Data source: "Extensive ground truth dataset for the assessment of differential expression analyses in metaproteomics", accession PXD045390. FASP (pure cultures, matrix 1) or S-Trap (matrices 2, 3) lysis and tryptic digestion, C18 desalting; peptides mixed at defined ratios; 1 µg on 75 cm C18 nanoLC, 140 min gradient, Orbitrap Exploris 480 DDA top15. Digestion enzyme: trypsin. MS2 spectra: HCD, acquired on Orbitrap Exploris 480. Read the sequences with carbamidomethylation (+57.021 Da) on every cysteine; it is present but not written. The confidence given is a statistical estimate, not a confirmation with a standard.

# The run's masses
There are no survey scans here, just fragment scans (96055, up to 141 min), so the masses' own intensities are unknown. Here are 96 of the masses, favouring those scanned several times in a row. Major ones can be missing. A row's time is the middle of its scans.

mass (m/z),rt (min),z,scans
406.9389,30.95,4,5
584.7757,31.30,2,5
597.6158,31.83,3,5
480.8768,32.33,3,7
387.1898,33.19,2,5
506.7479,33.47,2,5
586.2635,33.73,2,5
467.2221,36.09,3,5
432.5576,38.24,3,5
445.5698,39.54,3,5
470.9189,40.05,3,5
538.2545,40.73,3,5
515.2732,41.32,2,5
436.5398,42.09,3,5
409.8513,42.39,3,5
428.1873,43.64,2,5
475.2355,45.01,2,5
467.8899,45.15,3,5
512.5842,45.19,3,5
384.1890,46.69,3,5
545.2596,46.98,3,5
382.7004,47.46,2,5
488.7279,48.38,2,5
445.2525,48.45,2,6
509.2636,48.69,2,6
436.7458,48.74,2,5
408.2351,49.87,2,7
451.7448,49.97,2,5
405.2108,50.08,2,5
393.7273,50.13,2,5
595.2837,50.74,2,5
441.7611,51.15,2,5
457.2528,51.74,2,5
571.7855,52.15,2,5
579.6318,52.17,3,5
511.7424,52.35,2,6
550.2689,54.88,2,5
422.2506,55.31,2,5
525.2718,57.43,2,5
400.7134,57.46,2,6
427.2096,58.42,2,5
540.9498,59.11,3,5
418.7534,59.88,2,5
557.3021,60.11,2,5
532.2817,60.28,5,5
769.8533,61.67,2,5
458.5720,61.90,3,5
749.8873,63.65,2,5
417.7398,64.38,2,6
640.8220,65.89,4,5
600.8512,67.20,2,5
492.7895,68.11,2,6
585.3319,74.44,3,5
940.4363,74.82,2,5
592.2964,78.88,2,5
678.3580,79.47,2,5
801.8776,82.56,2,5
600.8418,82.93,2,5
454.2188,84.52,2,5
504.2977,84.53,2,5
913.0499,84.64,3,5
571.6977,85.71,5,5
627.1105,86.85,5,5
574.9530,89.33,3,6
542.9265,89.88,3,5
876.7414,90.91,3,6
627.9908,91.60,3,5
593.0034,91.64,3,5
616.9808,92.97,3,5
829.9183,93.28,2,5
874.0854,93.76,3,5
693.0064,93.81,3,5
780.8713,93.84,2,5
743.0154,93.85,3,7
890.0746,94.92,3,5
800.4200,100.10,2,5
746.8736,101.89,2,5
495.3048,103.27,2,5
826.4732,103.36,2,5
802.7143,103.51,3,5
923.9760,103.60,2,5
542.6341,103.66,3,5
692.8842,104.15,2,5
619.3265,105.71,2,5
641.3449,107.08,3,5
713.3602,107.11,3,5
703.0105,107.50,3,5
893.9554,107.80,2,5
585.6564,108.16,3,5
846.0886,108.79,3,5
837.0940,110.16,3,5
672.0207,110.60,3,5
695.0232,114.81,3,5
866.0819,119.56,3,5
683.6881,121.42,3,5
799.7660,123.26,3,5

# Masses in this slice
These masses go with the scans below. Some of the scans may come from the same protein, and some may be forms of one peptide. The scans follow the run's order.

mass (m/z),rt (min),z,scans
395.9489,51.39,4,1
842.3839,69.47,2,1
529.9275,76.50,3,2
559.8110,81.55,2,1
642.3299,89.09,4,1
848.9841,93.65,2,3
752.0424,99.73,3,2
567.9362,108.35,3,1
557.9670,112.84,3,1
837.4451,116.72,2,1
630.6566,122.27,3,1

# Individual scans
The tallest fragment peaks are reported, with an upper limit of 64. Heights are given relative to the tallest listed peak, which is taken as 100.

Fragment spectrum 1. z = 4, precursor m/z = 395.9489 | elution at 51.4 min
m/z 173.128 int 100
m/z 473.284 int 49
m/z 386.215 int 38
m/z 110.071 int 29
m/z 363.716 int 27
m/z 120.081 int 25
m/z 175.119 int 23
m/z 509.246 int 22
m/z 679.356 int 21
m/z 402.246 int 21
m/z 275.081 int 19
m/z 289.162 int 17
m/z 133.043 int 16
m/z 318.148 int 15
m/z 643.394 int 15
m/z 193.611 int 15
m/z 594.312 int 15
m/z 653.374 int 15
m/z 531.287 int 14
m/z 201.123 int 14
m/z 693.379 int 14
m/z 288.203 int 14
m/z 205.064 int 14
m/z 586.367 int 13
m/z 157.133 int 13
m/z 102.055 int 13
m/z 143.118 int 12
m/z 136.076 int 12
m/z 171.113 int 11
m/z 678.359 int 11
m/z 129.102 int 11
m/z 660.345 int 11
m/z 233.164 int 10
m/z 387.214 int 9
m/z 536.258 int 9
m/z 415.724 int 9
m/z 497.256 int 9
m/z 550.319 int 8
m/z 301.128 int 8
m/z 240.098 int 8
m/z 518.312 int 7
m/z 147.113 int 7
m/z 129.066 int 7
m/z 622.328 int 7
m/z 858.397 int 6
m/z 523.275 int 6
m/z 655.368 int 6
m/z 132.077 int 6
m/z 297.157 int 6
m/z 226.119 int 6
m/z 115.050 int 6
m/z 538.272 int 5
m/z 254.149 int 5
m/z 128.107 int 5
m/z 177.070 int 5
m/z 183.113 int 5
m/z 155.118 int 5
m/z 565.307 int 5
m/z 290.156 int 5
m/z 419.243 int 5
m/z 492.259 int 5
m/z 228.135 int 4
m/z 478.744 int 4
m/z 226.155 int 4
Fragment annotation: 175.12 -> y1+; 289.16 -> y3+; 386.22 -> y4+; 193.61 -> y4++; 523.28 -> y5+; 594.31 -> y6+; 693.38 -> y7+; 415.72 -> y8++; 497.26 -> y9++; 201.12 -> b2+; 183.11 -> b2-H2O+; 297.16 -> b4-H2O+; 173.13 -> a2+; 228.14 -> internal IGG; 275.08 -> internal GGC; 110.07 -> immonium H; 133.04 -> immonium C(cam); 136.08 -> immonium Y
Possible sequences:
* SIGGCIYHVAHPGGR, 99%
From: Transglutaminase family protein (RL4109, Q1MBT5, Rhizobium johnstonii)

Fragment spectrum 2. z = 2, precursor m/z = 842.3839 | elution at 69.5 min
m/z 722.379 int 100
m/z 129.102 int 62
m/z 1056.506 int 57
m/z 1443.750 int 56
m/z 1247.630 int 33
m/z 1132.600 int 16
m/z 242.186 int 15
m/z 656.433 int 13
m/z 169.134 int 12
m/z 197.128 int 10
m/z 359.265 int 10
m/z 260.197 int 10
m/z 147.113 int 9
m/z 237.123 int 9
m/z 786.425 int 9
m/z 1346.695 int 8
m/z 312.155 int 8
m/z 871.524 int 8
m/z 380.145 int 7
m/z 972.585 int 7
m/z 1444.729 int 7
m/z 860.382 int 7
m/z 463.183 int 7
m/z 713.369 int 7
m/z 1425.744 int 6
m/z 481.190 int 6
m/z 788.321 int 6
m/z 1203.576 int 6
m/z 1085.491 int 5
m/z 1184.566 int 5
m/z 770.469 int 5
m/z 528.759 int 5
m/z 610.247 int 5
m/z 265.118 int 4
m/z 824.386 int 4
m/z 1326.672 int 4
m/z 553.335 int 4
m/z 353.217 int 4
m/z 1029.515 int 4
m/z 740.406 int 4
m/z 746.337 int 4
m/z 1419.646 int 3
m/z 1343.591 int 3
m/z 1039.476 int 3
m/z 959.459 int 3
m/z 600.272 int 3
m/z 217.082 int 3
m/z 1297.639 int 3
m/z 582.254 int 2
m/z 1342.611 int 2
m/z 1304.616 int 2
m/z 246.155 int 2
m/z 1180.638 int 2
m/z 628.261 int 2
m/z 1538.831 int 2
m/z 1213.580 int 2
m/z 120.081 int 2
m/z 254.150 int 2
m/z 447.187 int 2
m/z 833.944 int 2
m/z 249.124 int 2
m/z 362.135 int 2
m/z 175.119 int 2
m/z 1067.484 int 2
Fragment annotation: 175.12 -> y1+; 246.16 -> y2+; 746.34 -> y7+; 860.38 -> y8+; 959.46 -> y9+; 1056.51 -> y10+; 528.76 -> y10++; 1203.58 -> y11+; 1304.62 -> y12+; 1419.65 -> y13+; 265.12 -> b2+; 380.15 -> b3+; 481.19 -> b4+; 628.26 -> b5+; 824.39 -> b7+; 1039.48 -> y10-NH3+; 362.14 -> b3-H2O+; 463.18 -> b4-H2O+; 610.25 -> b5-H2O+; 237.12 -> a2+; 120.08 -> immonium F
Possible sequences:
* TYDTFPVNGNEAEAR, 99%
From: Transglutaminase family protein (RL4109, Q1MBT5, Rhizobium johnstonii)
Likely co-fragmented peptide: LKPVDCTTNPSIVLK, charge 2, m/z 842.97; its peaks: 147.11 -> y1+; 242.19 -> b2+; 260.20 -> y2+; 359.27 -> y3+; 553.34 -> b5+; 656.43 -> y6+; 713.37 -> b6+; 871.52 -> y8+; 1132.60 -> y10+; 1213.58 -> b11+; 1247.63 -> y11+; 1326.67 -> b12+; 1346.70 -> y12+; 1425.74 -> b13+; 1443.75 -> y13+; 1538.83 -> b14+

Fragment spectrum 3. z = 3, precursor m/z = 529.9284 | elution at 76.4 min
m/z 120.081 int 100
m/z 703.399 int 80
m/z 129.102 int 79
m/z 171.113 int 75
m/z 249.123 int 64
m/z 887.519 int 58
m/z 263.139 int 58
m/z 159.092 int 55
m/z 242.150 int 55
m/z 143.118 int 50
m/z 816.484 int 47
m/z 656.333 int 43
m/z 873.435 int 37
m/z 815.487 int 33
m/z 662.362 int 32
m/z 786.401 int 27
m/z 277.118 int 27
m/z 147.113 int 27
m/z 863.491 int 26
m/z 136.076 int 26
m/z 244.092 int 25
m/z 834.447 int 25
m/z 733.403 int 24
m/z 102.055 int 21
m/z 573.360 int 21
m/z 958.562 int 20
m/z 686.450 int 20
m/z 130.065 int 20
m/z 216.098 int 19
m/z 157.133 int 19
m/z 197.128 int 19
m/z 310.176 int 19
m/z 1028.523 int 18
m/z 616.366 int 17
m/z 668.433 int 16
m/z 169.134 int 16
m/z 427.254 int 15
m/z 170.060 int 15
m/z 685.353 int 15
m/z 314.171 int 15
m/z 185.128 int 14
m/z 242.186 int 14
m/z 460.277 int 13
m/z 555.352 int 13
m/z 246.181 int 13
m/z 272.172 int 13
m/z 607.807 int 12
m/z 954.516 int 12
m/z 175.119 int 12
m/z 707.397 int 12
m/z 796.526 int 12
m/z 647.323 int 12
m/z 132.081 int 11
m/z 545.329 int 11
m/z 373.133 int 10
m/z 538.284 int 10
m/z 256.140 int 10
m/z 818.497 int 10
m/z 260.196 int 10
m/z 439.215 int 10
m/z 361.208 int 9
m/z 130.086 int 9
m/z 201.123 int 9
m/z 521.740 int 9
Fragment annotation: 175.12 -> y1+; 272.17 -> y2+; 662.36 -> y6+; 733.40 -> y7+; 834.45 -> y8+; 1028.52 -> y10+; 607.81 -> y11++; 656.33 -> y12++; 277.12 -> b2+; 647.32 -> y12-H2O++; 249.12 -> a2+; 102.06 -> immonium E; 120.08 -> immonium F; 136.08 -> immonium Y; 159.09 -> immonium W
Possible sequences:
* FEPWGHTAGGYIPR, 99%
From: Transglutaminase family protein (RL4109, Q1MBT5, Rhizobium johnstonii)
Likely co-fragmented peptide: VAALSAAIDVK, charge 2, m/z 529.32; its peaks: 147.11 -> y1+; 171.11 -> b2+; 242.15 -> b3+; 246.18 -> y2+; 361.21 -> y3+; 545.33 -> y5+; 616.37 -> y6+; 703.40 -> y7+; 816.48 -> y8+; 887.52 -> y9+; 958.56 -> y10+

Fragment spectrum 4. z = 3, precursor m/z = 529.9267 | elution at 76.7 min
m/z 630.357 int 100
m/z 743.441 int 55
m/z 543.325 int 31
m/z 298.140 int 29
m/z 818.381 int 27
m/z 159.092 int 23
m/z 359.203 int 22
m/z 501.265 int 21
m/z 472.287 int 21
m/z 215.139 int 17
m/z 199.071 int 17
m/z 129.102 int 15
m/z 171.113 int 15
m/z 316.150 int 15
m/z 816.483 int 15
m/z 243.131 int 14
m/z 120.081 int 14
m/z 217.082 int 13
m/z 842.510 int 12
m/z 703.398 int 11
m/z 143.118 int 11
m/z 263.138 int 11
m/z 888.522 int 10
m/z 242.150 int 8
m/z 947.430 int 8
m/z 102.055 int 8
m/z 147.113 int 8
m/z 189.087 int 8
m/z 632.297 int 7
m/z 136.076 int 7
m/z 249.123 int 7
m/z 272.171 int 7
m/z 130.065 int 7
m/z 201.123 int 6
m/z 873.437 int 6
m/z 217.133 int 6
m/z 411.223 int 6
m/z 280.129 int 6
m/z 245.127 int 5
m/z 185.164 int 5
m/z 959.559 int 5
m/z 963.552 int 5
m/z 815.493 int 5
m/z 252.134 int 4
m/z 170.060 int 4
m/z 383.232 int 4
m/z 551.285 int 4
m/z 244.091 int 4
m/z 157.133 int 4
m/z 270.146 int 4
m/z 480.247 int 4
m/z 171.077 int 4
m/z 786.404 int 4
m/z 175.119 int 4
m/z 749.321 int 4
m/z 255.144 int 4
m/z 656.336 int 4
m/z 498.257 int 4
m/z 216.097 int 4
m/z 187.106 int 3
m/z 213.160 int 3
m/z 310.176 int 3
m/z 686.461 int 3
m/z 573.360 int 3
The same precursor as scan 3 and at about the same time. Recurring here: scan 3's y1+, y2+ and y12++.
Fragment annotation: 175.12 -> y1+; 272.17 -> y2+; 656.34 -> y12++; 255.14 -> y2-NH3+; 249.12 -> a2+; 102.06 -> immonium E; 120.08 -> immonium F; 136.08 -> immonium Y; 159.09 -> immonium W
Possible sequences:
* FEPWGHTAGGYIPR, 60%
* another sequence or form, 40%
From: Transglutaminase family protein (RL4109, Q1MBT5, Rhizobium johnstonii), if the peptide is right
Likely co-fragmented peptide: ESVLSAISPR, charge 2, m/z 529.79; its peaks: 217.08 -> b2+; 316.15 -> b3+; 359.20 -> y3+; 472.29 -> y4+; 543.33 -> y5+; 630.36 -> y6+; 743.44 -> y7+; 842.51 -> y8+

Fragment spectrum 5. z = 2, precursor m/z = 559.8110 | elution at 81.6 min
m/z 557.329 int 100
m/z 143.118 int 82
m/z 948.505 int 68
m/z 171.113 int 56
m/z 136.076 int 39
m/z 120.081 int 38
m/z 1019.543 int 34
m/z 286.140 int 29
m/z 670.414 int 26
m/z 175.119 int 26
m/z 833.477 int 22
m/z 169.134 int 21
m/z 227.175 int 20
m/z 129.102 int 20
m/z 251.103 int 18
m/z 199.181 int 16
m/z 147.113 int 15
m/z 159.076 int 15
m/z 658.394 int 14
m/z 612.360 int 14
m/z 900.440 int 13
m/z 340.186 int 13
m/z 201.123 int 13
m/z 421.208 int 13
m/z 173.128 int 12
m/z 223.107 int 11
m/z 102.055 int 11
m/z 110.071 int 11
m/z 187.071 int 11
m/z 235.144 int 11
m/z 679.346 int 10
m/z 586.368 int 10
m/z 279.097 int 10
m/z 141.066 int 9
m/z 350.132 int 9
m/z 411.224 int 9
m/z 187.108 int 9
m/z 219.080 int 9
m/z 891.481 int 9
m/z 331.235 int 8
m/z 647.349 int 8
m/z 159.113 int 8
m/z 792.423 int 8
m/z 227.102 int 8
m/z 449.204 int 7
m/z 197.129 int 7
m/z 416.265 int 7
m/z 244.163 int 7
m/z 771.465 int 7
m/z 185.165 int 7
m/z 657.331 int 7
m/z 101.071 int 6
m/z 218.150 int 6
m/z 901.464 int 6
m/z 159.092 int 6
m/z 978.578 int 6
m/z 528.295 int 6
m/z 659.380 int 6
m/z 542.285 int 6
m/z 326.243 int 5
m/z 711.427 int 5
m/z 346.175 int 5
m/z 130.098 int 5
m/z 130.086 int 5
Fragment annotation: 147.11 -> y1+; 218.15 -> y2+; 331.24 -> y3+; 557.33 -> y5+; 670.41 -> y6+; 833.48 -> y7+; 948.51 -> y8+; 1019.54 -> y9+; 171.11 -> b2+; 286.14 -> b3+; 449.20 -> b4+; 901.46 -> b8+; 129.10 -> y1-H2O+; 130.09 -> y1-NH3+; 201.12 -> y2-NH3+; 143.12 -> a2+; 421.21 -> a4+; 159.08 -> internal AD-CO; 187.07 -> internal AD; 227.10 -> internal PE; 251.10 -> internal DY-CO; 279.10 -> internal DY; 340.19 -> internal IPE; 350.13 -> internal ADY; 411.22 -> internal PELA; 102.06 -> immonium E; 136.08 -> immonium Y
Possible sequences:
* VADYIPELAK, 99%
From: Glutaminase (glsA, Q1MG12, Rhizobium johnstonii)

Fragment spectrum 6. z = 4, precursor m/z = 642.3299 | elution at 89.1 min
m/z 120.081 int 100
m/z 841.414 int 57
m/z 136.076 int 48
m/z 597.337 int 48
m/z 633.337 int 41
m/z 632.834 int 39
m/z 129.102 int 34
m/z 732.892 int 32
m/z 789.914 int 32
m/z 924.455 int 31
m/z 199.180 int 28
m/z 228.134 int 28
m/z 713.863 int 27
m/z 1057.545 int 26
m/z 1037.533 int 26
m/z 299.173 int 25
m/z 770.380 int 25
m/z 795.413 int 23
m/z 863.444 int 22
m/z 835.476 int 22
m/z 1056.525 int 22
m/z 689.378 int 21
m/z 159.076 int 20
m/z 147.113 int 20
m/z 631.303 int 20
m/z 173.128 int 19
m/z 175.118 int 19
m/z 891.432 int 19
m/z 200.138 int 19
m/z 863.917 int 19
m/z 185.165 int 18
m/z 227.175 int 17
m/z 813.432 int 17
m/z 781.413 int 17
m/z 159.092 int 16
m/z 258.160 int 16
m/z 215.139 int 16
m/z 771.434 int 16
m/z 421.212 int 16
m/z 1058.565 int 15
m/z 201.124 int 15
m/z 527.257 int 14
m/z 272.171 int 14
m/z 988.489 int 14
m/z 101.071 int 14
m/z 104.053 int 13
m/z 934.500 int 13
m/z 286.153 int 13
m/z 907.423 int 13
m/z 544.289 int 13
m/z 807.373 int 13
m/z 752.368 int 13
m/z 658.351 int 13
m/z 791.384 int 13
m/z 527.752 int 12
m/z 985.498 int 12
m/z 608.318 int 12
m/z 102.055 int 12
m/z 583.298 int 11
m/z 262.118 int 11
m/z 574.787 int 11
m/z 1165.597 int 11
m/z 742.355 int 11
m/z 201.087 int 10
Fragment annotation: 175.12 -> y1+; 272.17 -> y2+; 658.35 -> y6+; 795.41 -> y7+; 924.46 -> y8+; 1037.53 -> y9+; 1165.60 -> y10+; 583.30 -> y10++; 632.83 -> y11++; 689.38 -> y12++; 732.89 -> y13++; 789.91 -> y14++; 863.44 -> y15++; 770.38 -> b8+; 841.41 -> b9+; 421.21 -> b9++; 988.49 -> b10+; 907.42 -> y8-NH3+; 574.79 -> y10-NH3++; 608.32 -> b6-H2O+; 752.37 -> b8-H2O+; 129.10 -> a2+; 159.08 -> internal SA; 173.13 -> internal SI-CO; 200.14 -> internal VQ-CO; 201.12 -> internal SI; 228.13 -> internal VQ; 262.12 -> internal FN; 101.07 -> immonium Q; 102.06 -> immonium E; 120.08 -> immonium F; 633.34 -> y11++ M+1
Possible sequences:
* VGREPSGSAFNSIVQLEHESGIPR, 99%
From: Glutaminase (glsA, Q1MG12, Rhizobium johnstonii)

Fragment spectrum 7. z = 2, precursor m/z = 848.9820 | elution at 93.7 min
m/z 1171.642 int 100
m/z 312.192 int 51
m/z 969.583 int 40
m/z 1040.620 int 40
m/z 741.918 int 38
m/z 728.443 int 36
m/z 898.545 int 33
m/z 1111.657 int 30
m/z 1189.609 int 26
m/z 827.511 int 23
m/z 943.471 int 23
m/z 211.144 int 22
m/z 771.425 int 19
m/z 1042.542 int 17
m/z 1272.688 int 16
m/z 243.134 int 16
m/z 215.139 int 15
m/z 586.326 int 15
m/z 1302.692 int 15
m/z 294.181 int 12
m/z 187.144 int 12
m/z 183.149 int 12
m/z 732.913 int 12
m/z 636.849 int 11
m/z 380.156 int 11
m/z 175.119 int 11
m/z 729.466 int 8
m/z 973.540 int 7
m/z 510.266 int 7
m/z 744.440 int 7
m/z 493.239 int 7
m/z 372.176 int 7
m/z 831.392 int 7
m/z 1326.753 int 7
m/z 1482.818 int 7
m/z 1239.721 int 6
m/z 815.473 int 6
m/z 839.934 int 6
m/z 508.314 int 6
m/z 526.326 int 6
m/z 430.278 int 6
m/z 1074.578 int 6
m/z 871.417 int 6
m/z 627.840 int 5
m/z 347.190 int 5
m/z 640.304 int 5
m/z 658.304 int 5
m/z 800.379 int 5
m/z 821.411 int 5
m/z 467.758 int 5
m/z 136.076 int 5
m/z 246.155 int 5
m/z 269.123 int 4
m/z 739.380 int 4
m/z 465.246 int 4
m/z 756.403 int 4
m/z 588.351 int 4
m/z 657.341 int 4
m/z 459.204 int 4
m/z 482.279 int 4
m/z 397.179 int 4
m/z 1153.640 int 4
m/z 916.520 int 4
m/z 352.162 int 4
Fragment annotation: 175.12 -> y1+; 588.35 -> y6+; 744.44 -> y8+; 815.47 -> y9+; 916.52 -> y10+; 973.54 -> y11+; 1171.64 -> y13+; 586.33 -> y13++; 1272.69 -> y14+; 636.85 -> y14++; 1482.82 -> y16+; 741.92 -> y16++; 215.14 -> b2+; 312.19 -> b3+; 526.33 -> b5+; 1153.64 -> y13-H2O+; 627.84 -> y14-H2O++; 732.91 -> y16-H2O++; 294.18 -> b3-H2O+; 508.31 -> b5-H2O+; 187.14 -> a2+; 183.15 -> internal LP-CO; 211.14 -> internal LP
Possible sequences:
* TLPLTPTGTAGVSVAGVR, 98%
From: Transglutaminase family protein (RL4109, Q1MBT5, Rhizobium johnstonii)
Likely co-fragmented peptide: GPNGALFVGDPEVVAEK, charge 2, m/z 849.93; its peaks: 269.12 -> b3+; 347.19 -> y3+; 510.27 -> b6+; 756.40 -> b8+; 771.43 -> y7+; 943.47 -> y9+; 1042.54 -> y10+; 1189.61 -> y11+; 1302.69 -> y12+

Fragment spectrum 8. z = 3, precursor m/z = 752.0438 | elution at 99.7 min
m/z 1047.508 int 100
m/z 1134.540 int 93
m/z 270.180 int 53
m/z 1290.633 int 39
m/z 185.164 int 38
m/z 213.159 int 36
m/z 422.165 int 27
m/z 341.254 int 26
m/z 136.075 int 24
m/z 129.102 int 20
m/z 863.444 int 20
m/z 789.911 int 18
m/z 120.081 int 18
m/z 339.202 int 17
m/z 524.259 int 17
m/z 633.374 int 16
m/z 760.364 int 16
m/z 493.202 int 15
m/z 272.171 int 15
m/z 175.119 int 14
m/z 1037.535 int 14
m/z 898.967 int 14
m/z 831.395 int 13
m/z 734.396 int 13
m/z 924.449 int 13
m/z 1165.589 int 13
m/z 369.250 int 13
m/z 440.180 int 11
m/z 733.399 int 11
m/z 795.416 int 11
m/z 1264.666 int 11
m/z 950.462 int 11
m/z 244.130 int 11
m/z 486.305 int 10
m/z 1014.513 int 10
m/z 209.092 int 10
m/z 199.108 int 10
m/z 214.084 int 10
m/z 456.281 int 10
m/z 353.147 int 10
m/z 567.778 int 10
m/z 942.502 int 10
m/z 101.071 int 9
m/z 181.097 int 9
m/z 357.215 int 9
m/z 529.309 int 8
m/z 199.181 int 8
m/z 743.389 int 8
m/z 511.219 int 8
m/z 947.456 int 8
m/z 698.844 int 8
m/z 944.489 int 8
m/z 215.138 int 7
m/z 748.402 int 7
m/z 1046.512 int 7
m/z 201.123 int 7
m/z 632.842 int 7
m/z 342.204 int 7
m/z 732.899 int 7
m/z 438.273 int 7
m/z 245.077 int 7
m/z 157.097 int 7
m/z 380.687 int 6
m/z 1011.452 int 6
Compared with scan 6, the neutral mass is about 312.18 Da lighter. The peaks in common include that scan's y7+, y8+, y9+, y10+, y11++, y13++, y14++ and y15++.
Fragment annotation: 175.12 -> y1+; 272.17 -> y2+; 529.31 -> y5+; 795.42 -> y7+; 924.45 -> y8+; 1037.54 -> y9+; 1165.59 -> y10+; 1264.67 -> y11+; 632.84 -> y11++; 732.90 -> y13++; 789.91 -> y14++; 863.44 -> y15++; 898.97 -> y16++; 942.50 -> y17++; 1014.51 -> y19++; 209.09 -> b2-H2O+; 353.15 -> b4-H2O+; 440.18 -> b5-H2O+; 511.22 -> b6-H2O+; 199.11 -> a2+; 101.07 -> immonium Q; 120.08 -> immonium F; 733.40 -> y13++ M+1
Possible sequences:
* EPSGSAFNSIVQLEHESGIPR, 99%
From: Glutaminase (glsA, Q1MG12, Rhizobium johnstonii)
Likely co-fragmented peptide: VLGVSPSDDFPTIR, charge 2, m/z 751.90; its peaks: 213.16 -> b2+; 270.18 -> b3+; 369.25 -> b4+; 456.28 -> b5+; 486.31 -> y4+; 633.37 -> y5+; 748.40 -> y6+; 950.46 -> y8+; 1047.51 -> y9+; 1134.54 -> y10+; 1290.63 -> y12+

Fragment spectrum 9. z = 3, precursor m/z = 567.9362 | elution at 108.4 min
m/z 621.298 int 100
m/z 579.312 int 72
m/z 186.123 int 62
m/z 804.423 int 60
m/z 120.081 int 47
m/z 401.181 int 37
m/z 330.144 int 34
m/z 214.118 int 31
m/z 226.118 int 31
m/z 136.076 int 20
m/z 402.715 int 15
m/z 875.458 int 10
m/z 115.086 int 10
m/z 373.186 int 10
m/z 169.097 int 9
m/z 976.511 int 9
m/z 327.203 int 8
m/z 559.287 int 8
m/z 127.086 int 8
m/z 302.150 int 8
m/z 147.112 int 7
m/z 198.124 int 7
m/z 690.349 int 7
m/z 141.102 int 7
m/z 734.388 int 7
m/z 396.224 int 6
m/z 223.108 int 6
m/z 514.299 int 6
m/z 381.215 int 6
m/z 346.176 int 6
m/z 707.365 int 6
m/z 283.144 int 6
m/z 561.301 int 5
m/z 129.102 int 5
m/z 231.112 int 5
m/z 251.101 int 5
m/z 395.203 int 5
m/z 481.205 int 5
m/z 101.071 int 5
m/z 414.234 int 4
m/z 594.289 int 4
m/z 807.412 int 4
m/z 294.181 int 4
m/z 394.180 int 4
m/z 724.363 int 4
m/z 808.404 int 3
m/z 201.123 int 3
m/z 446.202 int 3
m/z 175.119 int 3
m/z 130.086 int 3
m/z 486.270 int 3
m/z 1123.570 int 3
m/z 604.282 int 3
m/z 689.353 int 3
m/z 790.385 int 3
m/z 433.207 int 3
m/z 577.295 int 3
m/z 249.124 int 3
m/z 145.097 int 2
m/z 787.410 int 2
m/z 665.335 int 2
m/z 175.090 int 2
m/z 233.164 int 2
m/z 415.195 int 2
Fragment annotation: nothing assigned
Possible sequences: unknown
Part of the spectrum fits: NVLSYFTAPQPTSFK, charge 3, m/z 567.29; its peaks: 147.11 -> y1+; 214.12 -> b2+; 294.18 -> y2+; 327.20 -> b3+; 381.22 -> y3+; 414.23 -> b4+; 577.30 -> b5+; 579.31 -> y5+; 724.36 -> b6+; 804.42 -> y7+; 875.46 -> y8+; 976.51 -> y9+

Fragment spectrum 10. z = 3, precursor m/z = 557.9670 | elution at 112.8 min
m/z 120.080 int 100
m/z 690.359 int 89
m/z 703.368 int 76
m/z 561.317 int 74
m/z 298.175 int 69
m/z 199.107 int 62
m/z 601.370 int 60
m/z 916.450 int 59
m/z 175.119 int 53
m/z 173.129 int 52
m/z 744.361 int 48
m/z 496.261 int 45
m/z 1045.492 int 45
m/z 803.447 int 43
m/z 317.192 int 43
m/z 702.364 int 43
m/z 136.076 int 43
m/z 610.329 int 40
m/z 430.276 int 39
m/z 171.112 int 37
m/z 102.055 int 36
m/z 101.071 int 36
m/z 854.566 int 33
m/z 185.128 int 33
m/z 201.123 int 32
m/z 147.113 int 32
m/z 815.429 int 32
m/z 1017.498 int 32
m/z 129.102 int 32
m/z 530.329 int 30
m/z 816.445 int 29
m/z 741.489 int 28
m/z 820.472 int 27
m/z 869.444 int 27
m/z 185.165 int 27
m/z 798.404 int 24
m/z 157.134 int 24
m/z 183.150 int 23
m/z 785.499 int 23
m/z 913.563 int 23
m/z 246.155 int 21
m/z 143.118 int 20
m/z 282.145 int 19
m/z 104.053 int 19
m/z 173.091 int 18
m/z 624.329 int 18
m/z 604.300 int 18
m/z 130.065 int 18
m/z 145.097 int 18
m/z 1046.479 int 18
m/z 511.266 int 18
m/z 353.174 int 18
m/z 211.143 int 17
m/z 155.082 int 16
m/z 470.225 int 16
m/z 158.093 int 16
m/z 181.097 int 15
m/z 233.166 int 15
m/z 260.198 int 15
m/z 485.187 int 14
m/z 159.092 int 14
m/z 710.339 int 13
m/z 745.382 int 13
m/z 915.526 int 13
Fragment annotation: 175.12 -> y1+; 246.16 -> y2+; 317.19 -> y3+; 430.28 -> y4+; 561.32 -> y5+; 690.36 -> y6+; 803.45 -> y7+; 798.40 -> b9+; 869.44 -> b10+; 158.09 -> y1-NH3+; 710.34 -> b8-NH3+; 129.10 -> a2+; 101.07 -> immonium Q; 102.06 -> immonium E; 104.05 -> immonium M
Possible sequences:
* VGNSQLGAAALEMLAAR, 99%
From: Glutaminase (glsA, Q1MG12, Rhizobium johnstonii)

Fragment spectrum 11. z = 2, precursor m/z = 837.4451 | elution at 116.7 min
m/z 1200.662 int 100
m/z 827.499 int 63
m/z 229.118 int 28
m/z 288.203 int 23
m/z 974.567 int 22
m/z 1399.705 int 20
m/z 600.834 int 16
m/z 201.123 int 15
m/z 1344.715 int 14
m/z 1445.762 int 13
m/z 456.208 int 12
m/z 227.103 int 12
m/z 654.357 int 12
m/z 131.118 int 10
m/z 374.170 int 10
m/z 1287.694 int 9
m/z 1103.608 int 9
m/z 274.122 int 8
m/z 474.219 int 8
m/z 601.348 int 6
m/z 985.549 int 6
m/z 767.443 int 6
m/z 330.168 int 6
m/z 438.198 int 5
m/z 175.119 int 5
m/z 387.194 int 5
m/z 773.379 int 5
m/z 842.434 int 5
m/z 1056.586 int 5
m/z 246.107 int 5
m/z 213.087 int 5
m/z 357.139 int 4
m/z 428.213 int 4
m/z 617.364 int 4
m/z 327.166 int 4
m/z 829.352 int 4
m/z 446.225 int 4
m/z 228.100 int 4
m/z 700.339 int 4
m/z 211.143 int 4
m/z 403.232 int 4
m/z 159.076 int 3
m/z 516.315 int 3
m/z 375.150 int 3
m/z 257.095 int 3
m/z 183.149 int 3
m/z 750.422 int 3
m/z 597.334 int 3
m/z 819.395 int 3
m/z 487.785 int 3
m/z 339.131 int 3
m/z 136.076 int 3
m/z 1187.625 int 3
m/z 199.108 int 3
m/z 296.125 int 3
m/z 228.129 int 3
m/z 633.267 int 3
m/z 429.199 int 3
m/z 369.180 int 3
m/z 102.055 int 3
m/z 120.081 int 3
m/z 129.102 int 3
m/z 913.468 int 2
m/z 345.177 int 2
Fragment annotation: 175.12 -> y1+; 288.20 -> y2+; 403.23 -> y3+; 516.32 -> y4+; 617.36 -> y5+; 827.50 -> y7+; 974.57 -> y8+; 487.79 -> y8++; 1103.61 -> y9+; 1200.66 -> y10+; 600.83 -> y10++; 1287.69 -> y11+; 1344.72 -> y12+; 1445.76 -> y13+; 229.12 -> b2+; 330.17 -> b3+; 474.22 -> b5+; 369.18 -> b4-H2O+; 456.21 -> b5-H2O+; 201.12 -> a2+; 446.23 -> a5+; 159.08 -> internal TG; 183.15 -> internal PL-CO; 199.11 -> internal PE-CO; 211.14 -> internal PL; 227.10 -> internal PE; 228.10 -> internal TGS-H2O; 246.11 -> internal TGS; 374.17 -> internal PEF; 375.15 -> internal ETGS; 102.06 -> immonium E; 120.08 -> immonium F
Possible sequences:
* VETGSPEFPLTLDLR, 99%
From: Transglutaminase family protein (RL4109, Q1MBT5, Rhizobium johnstonii)
Likely co-fragmented peptide: LCPDMAFAIGPLPDR, charge 2, m/z 836.91; its peaks: 274.12 -> b2+; 597.33 -> y5+; 654.36 -> y6+; 767.44 -> y7+; 985.55 -> y9+; 1056.59 -> y10+; 1187.63 -> y11+; 1399.71 -> y13+

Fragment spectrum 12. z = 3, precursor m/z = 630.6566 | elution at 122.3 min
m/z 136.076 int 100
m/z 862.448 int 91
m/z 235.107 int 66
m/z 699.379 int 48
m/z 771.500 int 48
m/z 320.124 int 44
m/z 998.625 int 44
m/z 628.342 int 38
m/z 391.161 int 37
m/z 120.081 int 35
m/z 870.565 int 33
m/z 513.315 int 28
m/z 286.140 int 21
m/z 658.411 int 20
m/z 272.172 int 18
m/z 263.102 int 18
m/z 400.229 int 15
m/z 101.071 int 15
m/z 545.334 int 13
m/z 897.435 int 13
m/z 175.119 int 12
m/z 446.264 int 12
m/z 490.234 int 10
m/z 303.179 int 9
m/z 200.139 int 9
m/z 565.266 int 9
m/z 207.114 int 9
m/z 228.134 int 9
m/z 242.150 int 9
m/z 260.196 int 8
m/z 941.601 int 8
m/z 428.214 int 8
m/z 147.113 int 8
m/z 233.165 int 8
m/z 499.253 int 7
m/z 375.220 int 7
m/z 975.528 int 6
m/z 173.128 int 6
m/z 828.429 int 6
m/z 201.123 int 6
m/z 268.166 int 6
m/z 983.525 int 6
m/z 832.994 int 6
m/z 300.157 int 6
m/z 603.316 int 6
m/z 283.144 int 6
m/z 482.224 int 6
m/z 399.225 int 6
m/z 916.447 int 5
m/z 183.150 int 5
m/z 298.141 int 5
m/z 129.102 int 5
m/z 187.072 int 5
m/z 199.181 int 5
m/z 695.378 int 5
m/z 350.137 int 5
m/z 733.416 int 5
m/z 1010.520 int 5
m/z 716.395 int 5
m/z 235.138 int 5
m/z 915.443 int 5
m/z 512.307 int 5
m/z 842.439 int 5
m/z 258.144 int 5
Fragment annotation: 175.12 -> y1+; 272.17 -> y2+; 400.23 -> y3+; 513.32 -> y4+; 628.34 -> y5+; 699.38 -> y6+; 862.45 -> y7+; 975.53 -> y8+; 187.07 -> b2+; 300.16 -> b3+; 428.21 -> b4+; 499.25 -> b5+; 915.44 -> b9+; 482.22 -> b5-NH3+; 695.38 -> b7-H2O+; 897.44 -> b9-H2O+; 1010.52 -> b10-H2O+; 173.13 -> internal SI-CO; 201.12 -> internal SI; 207.11 -> internal YA-CO; 235.11 -> internal YA; 242.15 -> internal LQ; 350.14 -> internal YAD; 101.07 -> immonium Q; 136.08 -> immonium Y
Possible sequences:
* ADLQATLDSIYADIQPR, 99%
From: Glutaminase (glsA, Q1MG12, Rhizobium johnstonii)
Likely co-fragmented peptide: DFGAVILVADLK, charge 2, m/z 630.87; its peaks: 147.11 -> y1+; 260.20 -> y2+; 263.10 -> b2+; 320.12 -> b3+; 391.16 -> b4+; 446.26 -> y4+; 490.23 -> b5+; 545.33 -> y5+; 603.32 -> b6+; 658.41 -> y6+; 716.40 -> b7+; 771.50 -> y7+; 870.57 -> y8+; 941.60 -> y9+; 998.63 -> y10+

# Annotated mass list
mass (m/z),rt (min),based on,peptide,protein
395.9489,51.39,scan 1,SIGGCIYHVAHPGGR,Transglutaminase family protein (Q1MBT5)
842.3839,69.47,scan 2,TYDTFPVNGNEAEAR,Transglutaminase family protein (Q1MBT5)
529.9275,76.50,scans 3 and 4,FEPWGHTAGGYIPR,Transglutaminase family protein (Q1MBT5)
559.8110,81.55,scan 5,VADYIPELAK,glsA
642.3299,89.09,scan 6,VGREPSGSAFNSIVQLEHESGIPR,glsA
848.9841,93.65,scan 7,TLPLTPTGTAGVSVAGVR,Transglutaminase family protein (Q1MBT5)
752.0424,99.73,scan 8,EPSGSAFNSIVQLEHESGIPR,glsA
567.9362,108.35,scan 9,unlabelled,-
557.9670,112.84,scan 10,VGNSQLGAAALEMLAAR,glsA
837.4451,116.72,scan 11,VETGSPEFPLTLDLR,Transglutaminase family protein (Q1MBT5)
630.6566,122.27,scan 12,ADLQATLDSIYADIQPR,glsA

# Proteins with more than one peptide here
- Scans 1, 2, 3, 7 and 11: 5 peptides of Transglutaminase family protein (RL4109, Q1MBT5, Rhizobium johnstonii). These scans cover residues 992-1009, 1041-1070 and 1075-1103 of its 1108 residues. Scan 4 may belong here too.
- Scans 5, 6, 8, 10 and 12: 5 peptides of Glutaminase (glsA, Q1MG12, Rhizobium johnstonii). These scans cover residues 2-18, 24-33, 86-109 and 285-301 of its 309 residues.